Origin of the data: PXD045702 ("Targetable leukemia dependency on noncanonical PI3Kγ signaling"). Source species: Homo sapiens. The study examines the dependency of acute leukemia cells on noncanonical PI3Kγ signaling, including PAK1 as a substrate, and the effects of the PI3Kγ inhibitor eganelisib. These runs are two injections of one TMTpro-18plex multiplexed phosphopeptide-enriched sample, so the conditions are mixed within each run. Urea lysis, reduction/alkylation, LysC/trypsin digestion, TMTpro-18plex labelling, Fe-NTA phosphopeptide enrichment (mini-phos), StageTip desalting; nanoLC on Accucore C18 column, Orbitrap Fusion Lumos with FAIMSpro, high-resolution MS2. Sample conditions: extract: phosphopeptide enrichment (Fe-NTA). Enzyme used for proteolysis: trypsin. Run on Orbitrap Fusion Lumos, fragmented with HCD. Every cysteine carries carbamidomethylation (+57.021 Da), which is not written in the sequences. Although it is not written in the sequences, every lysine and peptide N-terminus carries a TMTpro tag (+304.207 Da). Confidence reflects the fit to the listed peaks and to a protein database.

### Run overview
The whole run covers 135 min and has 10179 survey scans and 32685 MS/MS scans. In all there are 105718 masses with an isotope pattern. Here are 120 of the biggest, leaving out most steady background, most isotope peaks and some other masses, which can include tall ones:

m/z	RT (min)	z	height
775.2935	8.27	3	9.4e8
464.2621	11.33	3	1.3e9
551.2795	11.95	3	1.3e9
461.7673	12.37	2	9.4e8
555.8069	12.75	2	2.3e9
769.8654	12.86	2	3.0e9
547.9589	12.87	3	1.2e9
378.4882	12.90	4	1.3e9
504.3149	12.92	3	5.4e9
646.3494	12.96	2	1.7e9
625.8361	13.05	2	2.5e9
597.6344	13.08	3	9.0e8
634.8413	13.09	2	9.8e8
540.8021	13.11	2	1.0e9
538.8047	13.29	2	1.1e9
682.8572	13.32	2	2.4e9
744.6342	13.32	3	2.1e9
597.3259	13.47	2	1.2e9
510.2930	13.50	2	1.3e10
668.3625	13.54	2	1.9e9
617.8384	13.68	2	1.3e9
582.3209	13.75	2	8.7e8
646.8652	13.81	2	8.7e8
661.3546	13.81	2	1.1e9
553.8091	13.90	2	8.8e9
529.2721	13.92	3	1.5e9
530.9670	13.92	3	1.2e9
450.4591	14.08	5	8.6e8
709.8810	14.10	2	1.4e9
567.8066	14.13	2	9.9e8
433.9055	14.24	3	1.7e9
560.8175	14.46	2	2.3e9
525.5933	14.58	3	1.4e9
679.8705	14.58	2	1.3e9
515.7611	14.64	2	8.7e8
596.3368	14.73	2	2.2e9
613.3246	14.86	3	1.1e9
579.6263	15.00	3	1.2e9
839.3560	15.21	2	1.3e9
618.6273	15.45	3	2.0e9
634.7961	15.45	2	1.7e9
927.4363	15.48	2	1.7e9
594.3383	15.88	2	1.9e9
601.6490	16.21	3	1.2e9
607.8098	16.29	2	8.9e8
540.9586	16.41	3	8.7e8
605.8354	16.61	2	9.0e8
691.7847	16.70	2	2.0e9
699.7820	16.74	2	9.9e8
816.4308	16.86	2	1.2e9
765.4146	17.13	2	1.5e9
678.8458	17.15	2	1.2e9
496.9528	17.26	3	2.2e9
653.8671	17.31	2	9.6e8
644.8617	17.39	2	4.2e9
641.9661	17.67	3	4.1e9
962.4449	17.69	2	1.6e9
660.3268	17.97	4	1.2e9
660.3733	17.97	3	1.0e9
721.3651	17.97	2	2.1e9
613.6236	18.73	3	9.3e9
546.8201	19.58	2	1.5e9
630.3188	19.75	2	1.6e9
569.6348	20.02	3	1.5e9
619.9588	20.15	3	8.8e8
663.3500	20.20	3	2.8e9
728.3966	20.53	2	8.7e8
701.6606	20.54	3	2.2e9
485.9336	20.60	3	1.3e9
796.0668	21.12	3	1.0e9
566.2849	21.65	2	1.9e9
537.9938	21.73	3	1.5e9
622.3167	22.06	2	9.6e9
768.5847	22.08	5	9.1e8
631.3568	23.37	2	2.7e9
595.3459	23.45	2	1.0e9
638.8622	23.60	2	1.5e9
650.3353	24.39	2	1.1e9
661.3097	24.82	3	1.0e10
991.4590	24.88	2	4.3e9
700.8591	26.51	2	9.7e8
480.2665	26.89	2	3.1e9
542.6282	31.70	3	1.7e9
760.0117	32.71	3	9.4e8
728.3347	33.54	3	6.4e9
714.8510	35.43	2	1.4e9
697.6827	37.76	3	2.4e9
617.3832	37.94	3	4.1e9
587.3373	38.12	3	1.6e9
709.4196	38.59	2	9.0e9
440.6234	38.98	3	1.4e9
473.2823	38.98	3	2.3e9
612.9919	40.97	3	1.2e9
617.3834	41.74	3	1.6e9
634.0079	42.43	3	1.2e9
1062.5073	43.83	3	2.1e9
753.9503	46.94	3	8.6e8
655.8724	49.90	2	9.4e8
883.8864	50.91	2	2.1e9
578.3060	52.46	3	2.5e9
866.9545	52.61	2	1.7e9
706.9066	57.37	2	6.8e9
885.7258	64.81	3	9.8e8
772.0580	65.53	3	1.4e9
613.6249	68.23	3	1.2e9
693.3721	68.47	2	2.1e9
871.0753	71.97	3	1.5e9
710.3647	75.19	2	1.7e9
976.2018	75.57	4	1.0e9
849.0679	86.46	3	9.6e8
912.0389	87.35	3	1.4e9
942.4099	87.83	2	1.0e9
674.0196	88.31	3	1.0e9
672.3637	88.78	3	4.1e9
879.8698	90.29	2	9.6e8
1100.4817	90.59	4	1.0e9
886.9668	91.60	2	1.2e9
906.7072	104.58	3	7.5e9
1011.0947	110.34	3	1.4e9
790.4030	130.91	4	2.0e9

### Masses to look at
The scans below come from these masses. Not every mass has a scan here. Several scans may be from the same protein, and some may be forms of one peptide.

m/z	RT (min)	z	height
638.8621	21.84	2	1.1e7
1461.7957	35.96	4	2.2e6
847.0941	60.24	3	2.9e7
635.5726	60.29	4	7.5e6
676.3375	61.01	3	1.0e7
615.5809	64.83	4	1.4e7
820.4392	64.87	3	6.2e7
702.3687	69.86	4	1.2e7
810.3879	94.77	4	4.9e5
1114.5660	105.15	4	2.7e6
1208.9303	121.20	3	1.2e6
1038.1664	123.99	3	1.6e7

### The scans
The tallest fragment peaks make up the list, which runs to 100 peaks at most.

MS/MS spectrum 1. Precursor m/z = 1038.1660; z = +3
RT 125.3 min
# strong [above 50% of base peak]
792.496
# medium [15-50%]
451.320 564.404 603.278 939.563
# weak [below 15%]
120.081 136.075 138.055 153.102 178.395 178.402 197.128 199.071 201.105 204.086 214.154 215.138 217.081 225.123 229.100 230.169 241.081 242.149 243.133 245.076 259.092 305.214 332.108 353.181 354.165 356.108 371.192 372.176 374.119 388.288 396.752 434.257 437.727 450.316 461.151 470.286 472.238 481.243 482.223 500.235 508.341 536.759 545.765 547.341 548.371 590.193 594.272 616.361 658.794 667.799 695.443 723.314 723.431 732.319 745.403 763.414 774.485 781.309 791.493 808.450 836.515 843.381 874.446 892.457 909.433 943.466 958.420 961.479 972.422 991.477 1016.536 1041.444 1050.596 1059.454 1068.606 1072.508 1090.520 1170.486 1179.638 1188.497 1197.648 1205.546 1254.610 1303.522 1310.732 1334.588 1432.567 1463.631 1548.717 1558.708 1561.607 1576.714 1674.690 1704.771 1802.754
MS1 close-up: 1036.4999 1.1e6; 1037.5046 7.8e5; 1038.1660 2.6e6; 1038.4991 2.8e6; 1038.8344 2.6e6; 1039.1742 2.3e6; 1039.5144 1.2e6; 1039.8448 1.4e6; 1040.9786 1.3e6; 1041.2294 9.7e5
Match: ELS[+79.9663]EESEDEELQLEEFPMLK
Posterior probability: 0.99
From: DnaJ homolog subfamily C member 2 (DNAJC2, Q99543)
Ions assigned: {"y4+": 792.496, "y1+": 451.320, "y2+": 564.404, "y5+": 939.563, "b5-H3PO4+": 874.446, "b7-H3PO4+": 1090.520, "b5+": 972.422, "b10-H3PO4+": 1463.631, "b10+": 1561.607, "b7+": 1188.497, "EDE internal": 374.119, "b8-H3PO4+": 1205.546, "y3+": 695.443, "EE internal": 259.092, "ED internal": 245.076, "b11-H3PO4+": 1576.714, "b1+": 434.257, "b9-H3PO4+": 1334.588, "y7+": 1197.648, "LQ internal": 242.149, "y6+": 1068.606, "b8+": 1303.522, "y4++": 396.752, "b4-H3PO4+": 745.403, "EL internal": 243.133, "b2+": 547.341, "b11+": 1674.690, "EE-H2O internal": 241.081, "b6-H3PO4+": 961.479, "b7-H2O+": 1170.486, "ELQ internal": 371.192, "b9+": 1432.567, "EEL internal": 372.176, "PM internal": 229.100, "y8+": 1310.732, "b12-H3PO4+": 1704.771, "PM-CO internal": 201.105, "EDE-H2O internal": 356.108, "b6-H2O+": 1041.444, "EL-H2O internal": 225.123, "EL-CO internal": 215.138, "whole tag": 305.214, "b3-H3PO4+": 616.361, "SED internal": 332.108, "ELQ-H2O internal": 353.181, "ES internal": 217.081, "y6-H2O+": 1050.596, "imm F": 120.081, "EELQ internal": 500.235, "ESED internal": 461.151, "b6+": 1059.454, "EEL-H2O internal": 354.165, "LQ-CO internal": 214.154, "y7-H2O+": 1179.638, "y5++": 470.286, "b4+": 843.381, "ES-H2O internal": 199.071, "b12+": 1802.754, "y4-H2O+": 774.485}

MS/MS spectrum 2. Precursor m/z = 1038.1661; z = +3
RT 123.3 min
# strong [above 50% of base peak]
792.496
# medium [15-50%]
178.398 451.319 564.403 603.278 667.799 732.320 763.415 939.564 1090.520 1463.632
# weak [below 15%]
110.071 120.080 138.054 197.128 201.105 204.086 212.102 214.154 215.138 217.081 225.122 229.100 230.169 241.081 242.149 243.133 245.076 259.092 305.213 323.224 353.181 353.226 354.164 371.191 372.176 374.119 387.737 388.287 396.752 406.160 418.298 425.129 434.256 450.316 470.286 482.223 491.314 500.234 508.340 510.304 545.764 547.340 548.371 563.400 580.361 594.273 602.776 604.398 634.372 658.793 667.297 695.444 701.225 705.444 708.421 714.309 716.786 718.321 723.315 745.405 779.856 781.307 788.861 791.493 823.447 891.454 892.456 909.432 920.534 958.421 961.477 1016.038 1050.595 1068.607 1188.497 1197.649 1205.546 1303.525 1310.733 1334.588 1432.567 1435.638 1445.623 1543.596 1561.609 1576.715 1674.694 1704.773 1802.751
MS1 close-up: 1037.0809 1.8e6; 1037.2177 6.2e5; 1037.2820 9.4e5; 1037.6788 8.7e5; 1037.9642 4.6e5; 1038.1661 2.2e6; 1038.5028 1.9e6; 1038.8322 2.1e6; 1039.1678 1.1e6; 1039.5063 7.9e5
Same precursor as scan 1, but 2 min earlier. A modification may sit on another residue here, which would move the fragments between the two sites. The peaks in common include that scan's y3+, y4+, y4++, y5+, y5++, y6+, y7+ and y8+.
Match: ELSEES[+79.9663]EDEELQLEEFPMLK
Posterior probability: 0.99
From: DnaJ homolog subfamily C member 2 (DNAJC2, Q99543)
Ions assigned: {"y4+": 792.496, "y1+": 451.319, "y5+": 939.564, "y2+": 564.403, "b7-H3PO4+": 1090.520, "b4+": 763.415, "b10-H3PO4+": 1463.632, "b10+": 1561.609, "y4++": 396.752, "y7+": 1197.649, "b5+": 892.456, "y3+": 695.444, "b8-H3PO4+": 1205.546, "y6+": 1068.607, "EE internal": 259.092, "b2+": 547.340, "b11-H3PO4+": 1576.715, "b11+": 1674.694, "b1+": 434.256, "b8+": 1303.525, "LQ internal": 242.149, "b9-H3PO4+": 1334.588, "EL internal": 243.133, "b9+": 1432.567, "ELQ internal": 371.191, "y8+": 1310.733, "b12-H3PO4+": 1704.773, "whole tag": 305.213, "b6-H3PO4+": 961.477, "b3+": 634.372, "EDE internal": 374.119, "ED internal": 245.076, "EL-H2O internal": 225.122, "EEL internal": 372.176, "imm F": 120.080, "PM internal": 229.100, "b7+": 1188.497, "ELQ-H2O internal": 353.181, "EE-H2O internal": 241.081, "PM-CO internal": 201.105, "EL-CO internal": 215.138, "y5++": 470.286, "b12+": 1802.751, "y6-H2O+": 1050.595, "b10-H2O+": 1543.596, "b4-H2O+": 745.405, "LQ-CO internal": 214.154, "EEL-H2O internal": 354.164, "EELQ internal": 500.234, "EEF internal": 406.160, "SE internal": 217.081}

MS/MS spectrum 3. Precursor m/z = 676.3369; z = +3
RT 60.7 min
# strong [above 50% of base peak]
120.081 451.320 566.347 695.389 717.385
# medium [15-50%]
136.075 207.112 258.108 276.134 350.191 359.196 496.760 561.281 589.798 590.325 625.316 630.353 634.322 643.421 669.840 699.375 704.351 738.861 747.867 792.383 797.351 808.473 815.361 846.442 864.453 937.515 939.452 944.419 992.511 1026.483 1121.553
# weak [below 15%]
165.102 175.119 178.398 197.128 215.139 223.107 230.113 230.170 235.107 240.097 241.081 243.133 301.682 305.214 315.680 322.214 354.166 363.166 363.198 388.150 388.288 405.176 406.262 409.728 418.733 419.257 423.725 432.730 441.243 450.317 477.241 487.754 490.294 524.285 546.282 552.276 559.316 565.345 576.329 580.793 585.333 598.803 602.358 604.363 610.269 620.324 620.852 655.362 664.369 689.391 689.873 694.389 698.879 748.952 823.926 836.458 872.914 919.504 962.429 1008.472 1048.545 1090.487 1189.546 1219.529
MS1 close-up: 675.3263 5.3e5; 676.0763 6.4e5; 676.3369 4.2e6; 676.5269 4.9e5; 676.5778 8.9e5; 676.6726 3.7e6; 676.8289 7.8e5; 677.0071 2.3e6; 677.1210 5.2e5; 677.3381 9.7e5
Match: NAS[+79.9663]ASFQELEDK
Posterior probability: 0.99
From: DnaJ homolog subfamily C member 2 (DNAJC2, Q99543)
Ions assigned: {"y3+": 695.389, "y2+": 566.347, "y1+": 451.320, "imm F": 120.081, "b5-H3PO4+": 717.385, "y4+": 808.473, "b6-H3PO4+": 864.453, "b5-H2O+": 797.351, "b4-H3PO4+": 630.353, "QE internal": 258.108, "FQ internal": 276.134, "y5+": 937.515, "b6-H2O+": 944.419, "b8-H3PO4+": 1121.553, "b7-H3PO4+": 992.511, "SF-CO internal": 207.112, "b5+": 815.361, "b3-H3PO4+": 559.316, "whole tag": 305.214, "EL-CO internal": 215.139, "EL internal": 243.133, "y5-H2O+": 919.504, "b1+": 419.257, "b2+": 490.294, "FQE internal": 405.176, "b8+": 1219.529, "SF internal": 235.107, "b7+": 1090.487, "b6+": 962.429, "y6-H2O++": 524.285, "QE-CO internal": 230.113, "y6-NH3+": 1048.545, "QE-H2O internal": 240.097, "SFQ internal": 363.166}

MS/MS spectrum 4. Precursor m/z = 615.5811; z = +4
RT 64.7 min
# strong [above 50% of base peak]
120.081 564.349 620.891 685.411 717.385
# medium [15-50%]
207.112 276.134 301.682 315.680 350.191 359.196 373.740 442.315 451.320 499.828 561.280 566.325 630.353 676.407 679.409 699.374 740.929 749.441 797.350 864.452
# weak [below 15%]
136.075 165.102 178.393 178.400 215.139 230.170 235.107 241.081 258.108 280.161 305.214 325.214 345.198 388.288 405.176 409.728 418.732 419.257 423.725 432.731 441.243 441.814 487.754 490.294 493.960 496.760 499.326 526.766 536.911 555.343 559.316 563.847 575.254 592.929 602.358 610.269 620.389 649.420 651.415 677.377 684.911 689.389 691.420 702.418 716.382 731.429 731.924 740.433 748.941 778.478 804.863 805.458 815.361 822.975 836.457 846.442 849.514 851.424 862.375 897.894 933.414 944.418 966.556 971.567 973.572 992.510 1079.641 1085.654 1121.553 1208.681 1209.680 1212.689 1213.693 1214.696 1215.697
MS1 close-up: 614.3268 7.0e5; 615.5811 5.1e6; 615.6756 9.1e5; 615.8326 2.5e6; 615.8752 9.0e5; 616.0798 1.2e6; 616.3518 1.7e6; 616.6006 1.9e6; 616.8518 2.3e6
Compared with scan 3, this peptide measures about 432.31 Da heavier. The peaks in common include scan 3's b1+, b2+, b5+ and y1+.
Match: NAS[+79.9663]ASFQELEDKK
Posterior probability: 0.99
From: DnaJ homolog subfamily C member 2 (DNAJC2, Q99543)
Ions assigned: {"y4++": 564.349, "y6++": 685.411, "y5++": 620.891, "b5-H3PO4+": 717.385, "imm F": 120.081, "y3++": 499.828, "y7-NH3++": 740.929, "y1+": 451.320, "y7++": 749.441, "b4-H3PO4+": 630.353, "b6-H3PO4+": 864.452, "y2++": 442.315, "b5-H2O+": 797.350, "SF-CO internal": 207.112, "FQ internal": 276.134, "y6-H2O++": 676.407, "QE internal": 258.108, "SF internal": 235.107, "b1+": 419.257, "b3-H3PO4+": 559.316, "whole tag": 305.214, "b2+": 490.294, "b6-H2O+": 944.418, "y4-H2O++": 555.343, "b5+": 815.361, "y7-H2O++": 740.433, "b8-H3PO4+": 1121.553, "y8++": 822.975, "b7-H3PO4+": 992.510, "FQE internal": 405.176, "EDK internal": 677.377}

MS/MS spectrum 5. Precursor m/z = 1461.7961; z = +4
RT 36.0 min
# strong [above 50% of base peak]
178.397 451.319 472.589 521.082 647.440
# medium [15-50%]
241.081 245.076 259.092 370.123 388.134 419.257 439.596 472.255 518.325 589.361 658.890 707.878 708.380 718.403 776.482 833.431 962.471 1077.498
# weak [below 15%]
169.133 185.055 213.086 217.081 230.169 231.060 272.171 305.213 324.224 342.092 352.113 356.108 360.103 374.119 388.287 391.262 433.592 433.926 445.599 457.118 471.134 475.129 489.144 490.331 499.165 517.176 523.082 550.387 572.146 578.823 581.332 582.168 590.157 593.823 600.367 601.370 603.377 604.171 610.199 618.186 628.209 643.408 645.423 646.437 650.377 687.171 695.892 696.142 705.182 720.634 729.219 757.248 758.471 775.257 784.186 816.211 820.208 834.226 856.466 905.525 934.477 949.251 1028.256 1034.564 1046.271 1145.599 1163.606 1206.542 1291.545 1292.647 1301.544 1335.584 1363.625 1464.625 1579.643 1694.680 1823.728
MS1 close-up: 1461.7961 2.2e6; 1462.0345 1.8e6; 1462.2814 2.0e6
Match: no confident match

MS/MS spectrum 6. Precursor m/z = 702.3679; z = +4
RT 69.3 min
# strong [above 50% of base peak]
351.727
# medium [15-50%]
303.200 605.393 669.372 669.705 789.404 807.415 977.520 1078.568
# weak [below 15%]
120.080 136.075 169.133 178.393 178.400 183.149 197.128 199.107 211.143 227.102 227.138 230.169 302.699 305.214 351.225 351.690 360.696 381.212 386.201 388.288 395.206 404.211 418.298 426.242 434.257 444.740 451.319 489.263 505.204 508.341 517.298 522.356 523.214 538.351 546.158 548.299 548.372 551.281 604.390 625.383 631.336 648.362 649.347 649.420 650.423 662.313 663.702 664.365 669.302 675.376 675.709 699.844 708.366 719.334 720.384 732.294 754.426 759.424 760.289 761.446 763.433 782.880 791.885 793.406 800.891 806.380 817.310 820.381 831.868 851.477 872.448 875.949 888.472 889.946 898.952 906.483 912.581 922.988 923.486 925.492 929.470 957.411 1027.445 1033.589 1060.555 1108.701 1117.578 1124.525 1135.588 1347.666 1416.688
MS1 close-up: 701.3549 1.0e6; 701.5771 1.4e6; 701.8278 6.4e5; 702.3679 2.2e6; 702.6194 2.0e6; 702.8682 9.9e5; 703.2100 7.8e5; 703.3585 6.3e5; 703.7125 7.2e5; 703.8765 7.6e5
Match: EGGTASVATGPDS[+79.9663]PSPVPLPPGK
Posterior probability: 0.60
Other contenders: EGGTASVATGPDSPS[+79.9663]PVPLPPGK (0.35)
Positional isomers that this scan does not fully resolve.
From: Sterile alpha motif domain-containing protein 1 (SAMD1, Q6SPF0)
Ions assigned (best match): {"y4++": 351.727, "y3+": 605.393, "y3++": 303.200, "b8+": 977.520, "b6+": 807.415, "b6-H2O+": 789.404, "b9+": 1078.568, "b7+": 906.483, "y1+": 451.319, "y2+": 508.341, "b5+": 720.384, "b10+": 1135.588, "PL-CO internal": 183.149, "y6+": 912.581, "b7-H2O+": 888.472, "b4+": 649.347, "PV-CO internal": 169.133, "b10-H2O+": 1117.578, "PL internal": 211.143, "b1+": 434.257, "b13-H3PO4+": 1416.688, "PV internal": 197.128, "b9-H2O+": 1060.555, "whole tag": 305.214, "b3+": 548.299, "b12+": 1347.666, "PSPV internal": 381.212, "b4-H2O+": 631.336, "y8+": 1108.701}

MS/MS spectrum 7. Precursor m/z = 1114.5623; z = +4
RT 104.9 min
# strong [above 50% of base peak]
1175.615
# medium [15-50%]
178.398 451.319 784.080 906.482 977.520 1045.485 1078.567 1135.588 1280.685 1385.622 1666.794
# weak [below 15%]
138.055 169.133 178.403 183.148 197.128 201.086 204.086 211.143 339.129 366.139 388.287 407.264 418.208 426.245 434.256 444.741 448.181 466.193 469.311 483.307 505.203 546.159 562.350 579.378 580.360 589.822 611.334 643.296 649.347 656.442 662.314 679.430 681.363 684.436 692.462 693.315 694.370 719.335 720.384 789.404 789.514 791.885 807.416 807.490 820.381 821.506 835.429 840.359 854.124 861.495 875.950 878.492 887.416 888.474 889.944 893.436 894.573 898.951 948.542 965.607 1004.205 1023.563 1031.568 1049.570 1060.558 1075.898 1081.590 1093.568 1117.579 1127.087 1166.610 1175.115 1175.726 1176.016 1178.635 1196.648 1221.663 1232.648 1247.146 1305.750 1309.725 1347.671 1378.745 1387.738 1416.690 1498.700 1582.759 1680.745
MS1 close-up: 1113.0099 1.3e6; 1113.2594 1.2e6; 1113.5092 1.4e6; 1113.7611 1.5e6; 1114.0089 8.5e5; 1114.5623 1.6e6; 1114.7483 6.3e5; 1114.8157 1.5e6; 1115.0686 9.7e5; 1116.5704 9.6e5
Match: EGGTASVATGPDS[+79.9663]PSPVPLPPGKPALPGADGTPFGCPPGR with an M+1 precursor
Posterior probability: 0.75
Other contenders: EGGTASVATGPDSPS[+79.9663]PVPLPPGKPALPGADGTPFGCPPGR with an M+1 precursor (0.25)
Positional isomers that this scan does not fully resolve.
From: Sterile alpha motif domain-containing protein 1 (SAMD1, Q6SPF0)
Ions assigned (best match): {"y21++": 1175.615, "y21+++": 784.080, "b9+": 1078.567, "b8+": 977.520, "y14+": 1385.622, "b7+": 906.482, "y23++": 1280.685, "b10+": 1135.588, "y10+": 1045.485, "y17+": 1666.794, "y8+": 887.416, "b6+": 807.416, "PPGK internal": 684.436, "PLPPGK internal": 894.573, "b5+": 720.384, "y20++": 1127.087, "y4+": 426.245, "b9-H2O+": 1060.558, "b13-H3PO4+": 1416.690, "b10-H2O+": 1117.579, "PV internal": 197.128, "y25++": 1378.745, "PL-CO internal": 183.148, "b7-H2O+": 888.474, "PV-CO internal": 169.133, "b6-H2O+": 789.404, "y23+++": 854.124, "b15-H2O+": 1680.745, "PVPL internal": 407.264, "y21-H2O++": 1166.610, "b11+": 1232.648, "b4+": 649.347, "PL internal": 211.143, "b12+": 1347.671, "b1+": 434.256, "a7+": 878.492, "y15+": 1498.700, "y14++": 693.315, "y6+": 643.296}

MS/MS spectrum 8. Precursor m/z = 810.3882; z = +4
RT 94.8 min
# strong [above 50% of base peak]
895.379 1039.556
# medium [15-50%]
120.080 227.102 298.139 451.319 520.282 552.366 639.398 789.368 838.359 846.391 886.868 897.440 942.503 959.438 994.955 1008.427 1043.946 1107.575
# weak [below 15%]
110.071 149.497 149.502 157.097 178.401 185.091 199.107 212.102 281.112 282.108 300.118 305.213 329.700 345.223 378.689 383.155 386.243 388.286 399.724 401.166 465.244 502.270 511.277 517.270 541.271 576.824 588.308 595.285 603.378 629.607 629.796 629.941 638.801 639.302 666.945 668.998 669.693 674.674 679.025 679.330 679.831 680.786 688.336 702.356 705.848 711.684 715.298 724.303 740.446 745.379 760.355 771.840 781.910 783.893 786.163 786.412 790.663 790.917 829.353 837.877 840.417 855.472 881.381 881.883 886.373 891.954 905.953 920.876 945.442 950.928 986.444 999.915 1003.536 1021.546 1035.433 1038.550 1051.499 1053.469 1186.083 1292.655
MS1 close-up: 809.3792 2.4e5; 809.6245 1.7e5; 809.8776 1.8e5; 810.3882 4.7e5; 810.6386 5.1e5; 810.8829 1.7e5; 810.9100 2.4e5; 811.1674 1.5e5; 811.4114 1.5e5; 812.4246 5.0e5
Match: RYS[+79.9663]FDFCSLDNPEAIPSDTSTK
Posterior probability: 0.75
Other contenders: RYSFDFCS[+79.9663]LDNPEAIPSDTSTK (0.25)
Positional isomers that this scan does not fully resolve.
From: SET-binding protein (SETBP1, Q9Y6X0)
Ions assigned (best match): {"y7+": 1039.556, "b11++": 895.379, "b10++": 838.359, "b11-H3PO4++": 846.391, "y7++": 520.282, "y1+": 451.319, "PE internal": 227.102, "y3+": 639.398, "y2+": 552.366, "b14-H3PO4++": 994.955, "b13++": 1008.427, "PEA internal": 298.139, "b11-NH3++": 886.868, "b13-H3PO4++": 959.438, "y6+": 942.503, "b10-H3PO4++": 789.368, "b14++": 1043.946, "imm F": 120.080, "y4+": 740.446, "b8-H2O++": 715.298, "b9-H2O++": 771.840, "PSD internal": 300.118, "y7-H2O+": 1021.546, "b11-H2O++": 886.373, "y5+": 855.472, "b8++": 724.303, "b7++": 680.786, "PE-CO internal": 199.107, "PS internal": 185.091, "PSDT internal": 401.166, "y7-H2O++": 511.277, "b13-NH3++": 999.915, "b14-NH3++": 1035.433, "b5+": 1053.469, "PS-CO internal": 157.097, "b10-H2O++": 829.353, "PSD-H2O internal": 282.108, "b15-H3PO4++": 1051.499, "NP internal": 212.102, "whole tag": 305.213, "y8++": 576.824}

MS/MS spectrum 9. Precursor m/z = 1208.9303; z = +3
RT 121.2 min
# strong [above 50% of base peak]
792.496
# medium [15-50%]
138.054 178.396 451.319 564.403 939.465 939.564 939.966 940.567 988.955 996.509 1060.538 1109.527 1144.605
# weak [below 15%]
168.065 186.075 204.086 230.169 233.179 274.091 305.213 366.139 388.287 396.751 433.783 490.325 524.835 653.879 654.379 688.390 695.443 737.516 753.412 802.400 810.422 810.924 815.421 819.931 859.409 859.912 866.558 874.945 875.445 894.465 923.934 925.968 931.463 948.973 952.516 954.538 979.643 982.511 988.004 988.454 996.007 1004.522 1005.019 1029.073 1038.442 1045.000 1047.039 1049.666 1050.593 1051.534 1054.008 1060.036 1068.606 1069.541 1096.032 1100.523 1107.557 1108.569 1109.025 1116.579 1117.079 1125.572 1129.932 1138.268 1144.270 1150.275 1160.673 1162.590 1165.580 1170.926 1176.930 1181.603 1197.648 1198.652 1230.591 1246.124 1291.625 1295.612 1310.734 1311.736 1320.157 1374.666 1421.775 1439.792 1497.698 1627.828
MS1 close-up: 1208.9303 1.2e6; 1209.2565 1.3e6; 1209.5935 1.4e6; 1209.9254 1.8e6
Relative to scan 2, this peptide measures about 512.29 Da heavier. Shared peaks include that scan's y2+, y3+, y4+, y4++, y5+, y6+, y7+ and y8+.
Match: KELS[+79.9663]EES[+79.9663]EDEELQLEEFPMLK
Posterior probability: 0.90
From: DnaJ homolog subfamily C member 2 (DNAJC2, Q99543)
Ions assigned: {"y4+": 792.496, "y1+": 451.319, "y2+": 564.403, "y5+ isotope": 940.567, "y5+": 939.564, "b11-H3PO4++ isotope": 988.955, "y7+ isotope": 1198.652, "b11-H3PO4++": 988.454, "y8+ isotope": 1311.736, "y6+": 1068.606, "y7+": 1197.648, "y3+": 695.443, "b1+": 737.516, "whole tag": 305.213, "b3+": 979.643, "b9-H3PO4++ isotope": 859.912, "y8+": 1310.734, "b12-H3PO4++": 1045.000, "b13-H3PO4++": 1109.025, "b3++": 490.325, "b10-H3PO4++": 923.934, "b9-H3PO4++": 859.409, "b6-H3PO4++ isotope": 654.379, "b2+": 866.558, "b6-H3PO4++": 653.879, "y4++": 396.751, "b2++": 433.783, "b4-H3PO4++": 524.835, "y6-H2O+": 1050.593, "y9-NH3+": 1421.775}

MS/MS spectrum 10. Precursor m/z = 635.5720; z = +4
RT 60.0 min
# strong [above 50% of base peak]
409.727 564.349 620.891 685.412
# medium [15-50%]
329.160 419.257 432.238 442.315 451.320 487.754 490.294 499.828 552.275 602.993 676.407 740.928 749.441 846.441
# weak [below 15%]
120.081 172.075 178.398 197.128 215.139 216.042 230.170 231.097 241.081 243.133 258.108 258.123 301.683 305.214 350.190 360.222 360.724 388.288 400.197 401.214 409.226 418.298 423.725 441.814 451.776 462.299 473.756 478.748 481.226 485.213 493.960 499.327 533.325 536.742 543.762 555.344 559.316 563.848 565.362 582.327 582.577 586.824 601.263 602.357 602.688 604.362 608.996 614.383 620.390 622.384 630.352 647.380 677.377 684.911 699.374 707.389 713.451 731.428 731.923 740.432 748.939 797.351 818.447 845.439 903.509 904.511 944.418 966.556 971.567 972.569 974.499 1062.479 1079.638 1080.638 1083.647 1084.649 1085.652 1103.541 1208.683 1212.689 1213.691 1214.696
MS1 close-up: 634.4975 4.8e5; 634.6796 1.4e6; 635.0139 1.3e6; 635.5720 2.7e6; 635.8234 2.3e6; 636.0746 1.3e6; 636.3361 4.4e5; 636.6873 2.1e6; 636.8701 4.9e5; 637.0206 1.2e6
Against scan 4, the neutral mass is about 79.96 Da heavier. The peaks in common include that scan's b2+, y1+, y2++, y3++, y4++, y5++, y6++ and y7++.
Match: NAS[+79.9663]AS[+79.9663]FQELEDKK
Posterior probability: 0.99
From: DnaJ homolog subfamily C member 2 (DNAJC2, Q99543)
Ions assigned: {"y4++": 564.349, "y6++": 685.412, "y5++": 620.891, "y3++": 499.828, "y1+": 451.320, "y7-NH3++": 740.928, "y2++": 442.315, "b2+": 490.294, "y7++": 749.441, "y6-H2O++": 676.407, "b1+": 419.257, "imm F": 120.081, "b4-H3PO4+": 630.352, "QE internal": 258.108, "y4-H2O++": 555.344, "b5-H3PO4+": 797.351, "whole tag": 305.214, "b6-H3PO4+": 944.418, "y7-H2O++": 740.432, "b3-H3PO4+": 559.316, "EL-CO internal": 215.139, "a2+": 462.299, "EL internal": 243.133, "EDK internal": 677.377}

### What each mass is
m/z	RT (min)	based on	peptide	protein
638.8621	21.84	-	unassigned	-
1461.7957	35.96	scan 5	unassigned	-
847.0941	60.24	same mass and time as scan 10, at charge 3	NAS[+79.9663]AS[+79.9663]FQELEDKK	DNAJC2
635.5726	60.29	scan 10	NAS[+79.9663]AS[+79.9663]FQELEDKK	DNAJC2
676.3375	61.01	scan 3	NAS[+79.9663]ASFQELEDK	DNAJC2
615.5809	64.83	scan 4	NAS[+79.9663]ASFQELEDKK	DNAJC2
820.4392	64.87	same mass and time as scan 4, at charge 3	NAS[+79.9663]ASFQELEDKK	DNAJC2
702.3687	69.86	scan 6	EGGTASVATGPDS[+79.9663]PSPVPLPPGK (site uncertain)	SAMD1
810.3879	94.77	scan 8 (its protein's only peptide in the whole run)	RYS[+79.9663]FDFCSLDNPEAIPSDTSTK (site uncertain)	SETBP1 (rests on one peptide)
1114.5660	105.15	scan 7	EGGTASVATGPDS[+79.9663]PSPVPLPPGKPALPGADGTPFGCPPGR with an M+1 precursor (site uncertain)	SAMD1
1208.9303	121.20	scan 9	KELS[+79.9663]EES[+79.9663]EDEELQLEEFPMLK	DNAJC2
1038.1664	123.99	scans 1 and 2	ELSEES[+79.9663]EDEELQLEEFPMLK	DNAJC2

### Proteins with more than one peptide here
- Scans 1, 2, 3, 4, 9 and 10: 4 peptides of DnaJ homolog subfamily C member 2 (DNAJC2, Q99543). These scans cover residues 45-77 of its 621 residues.
- Scans 6 and 7: 2 peptides of Sterile alpha motif domain-containing protein 1 (SAMD1, Q6SPF0). These scans cover residues 413-452 of its 538 residues.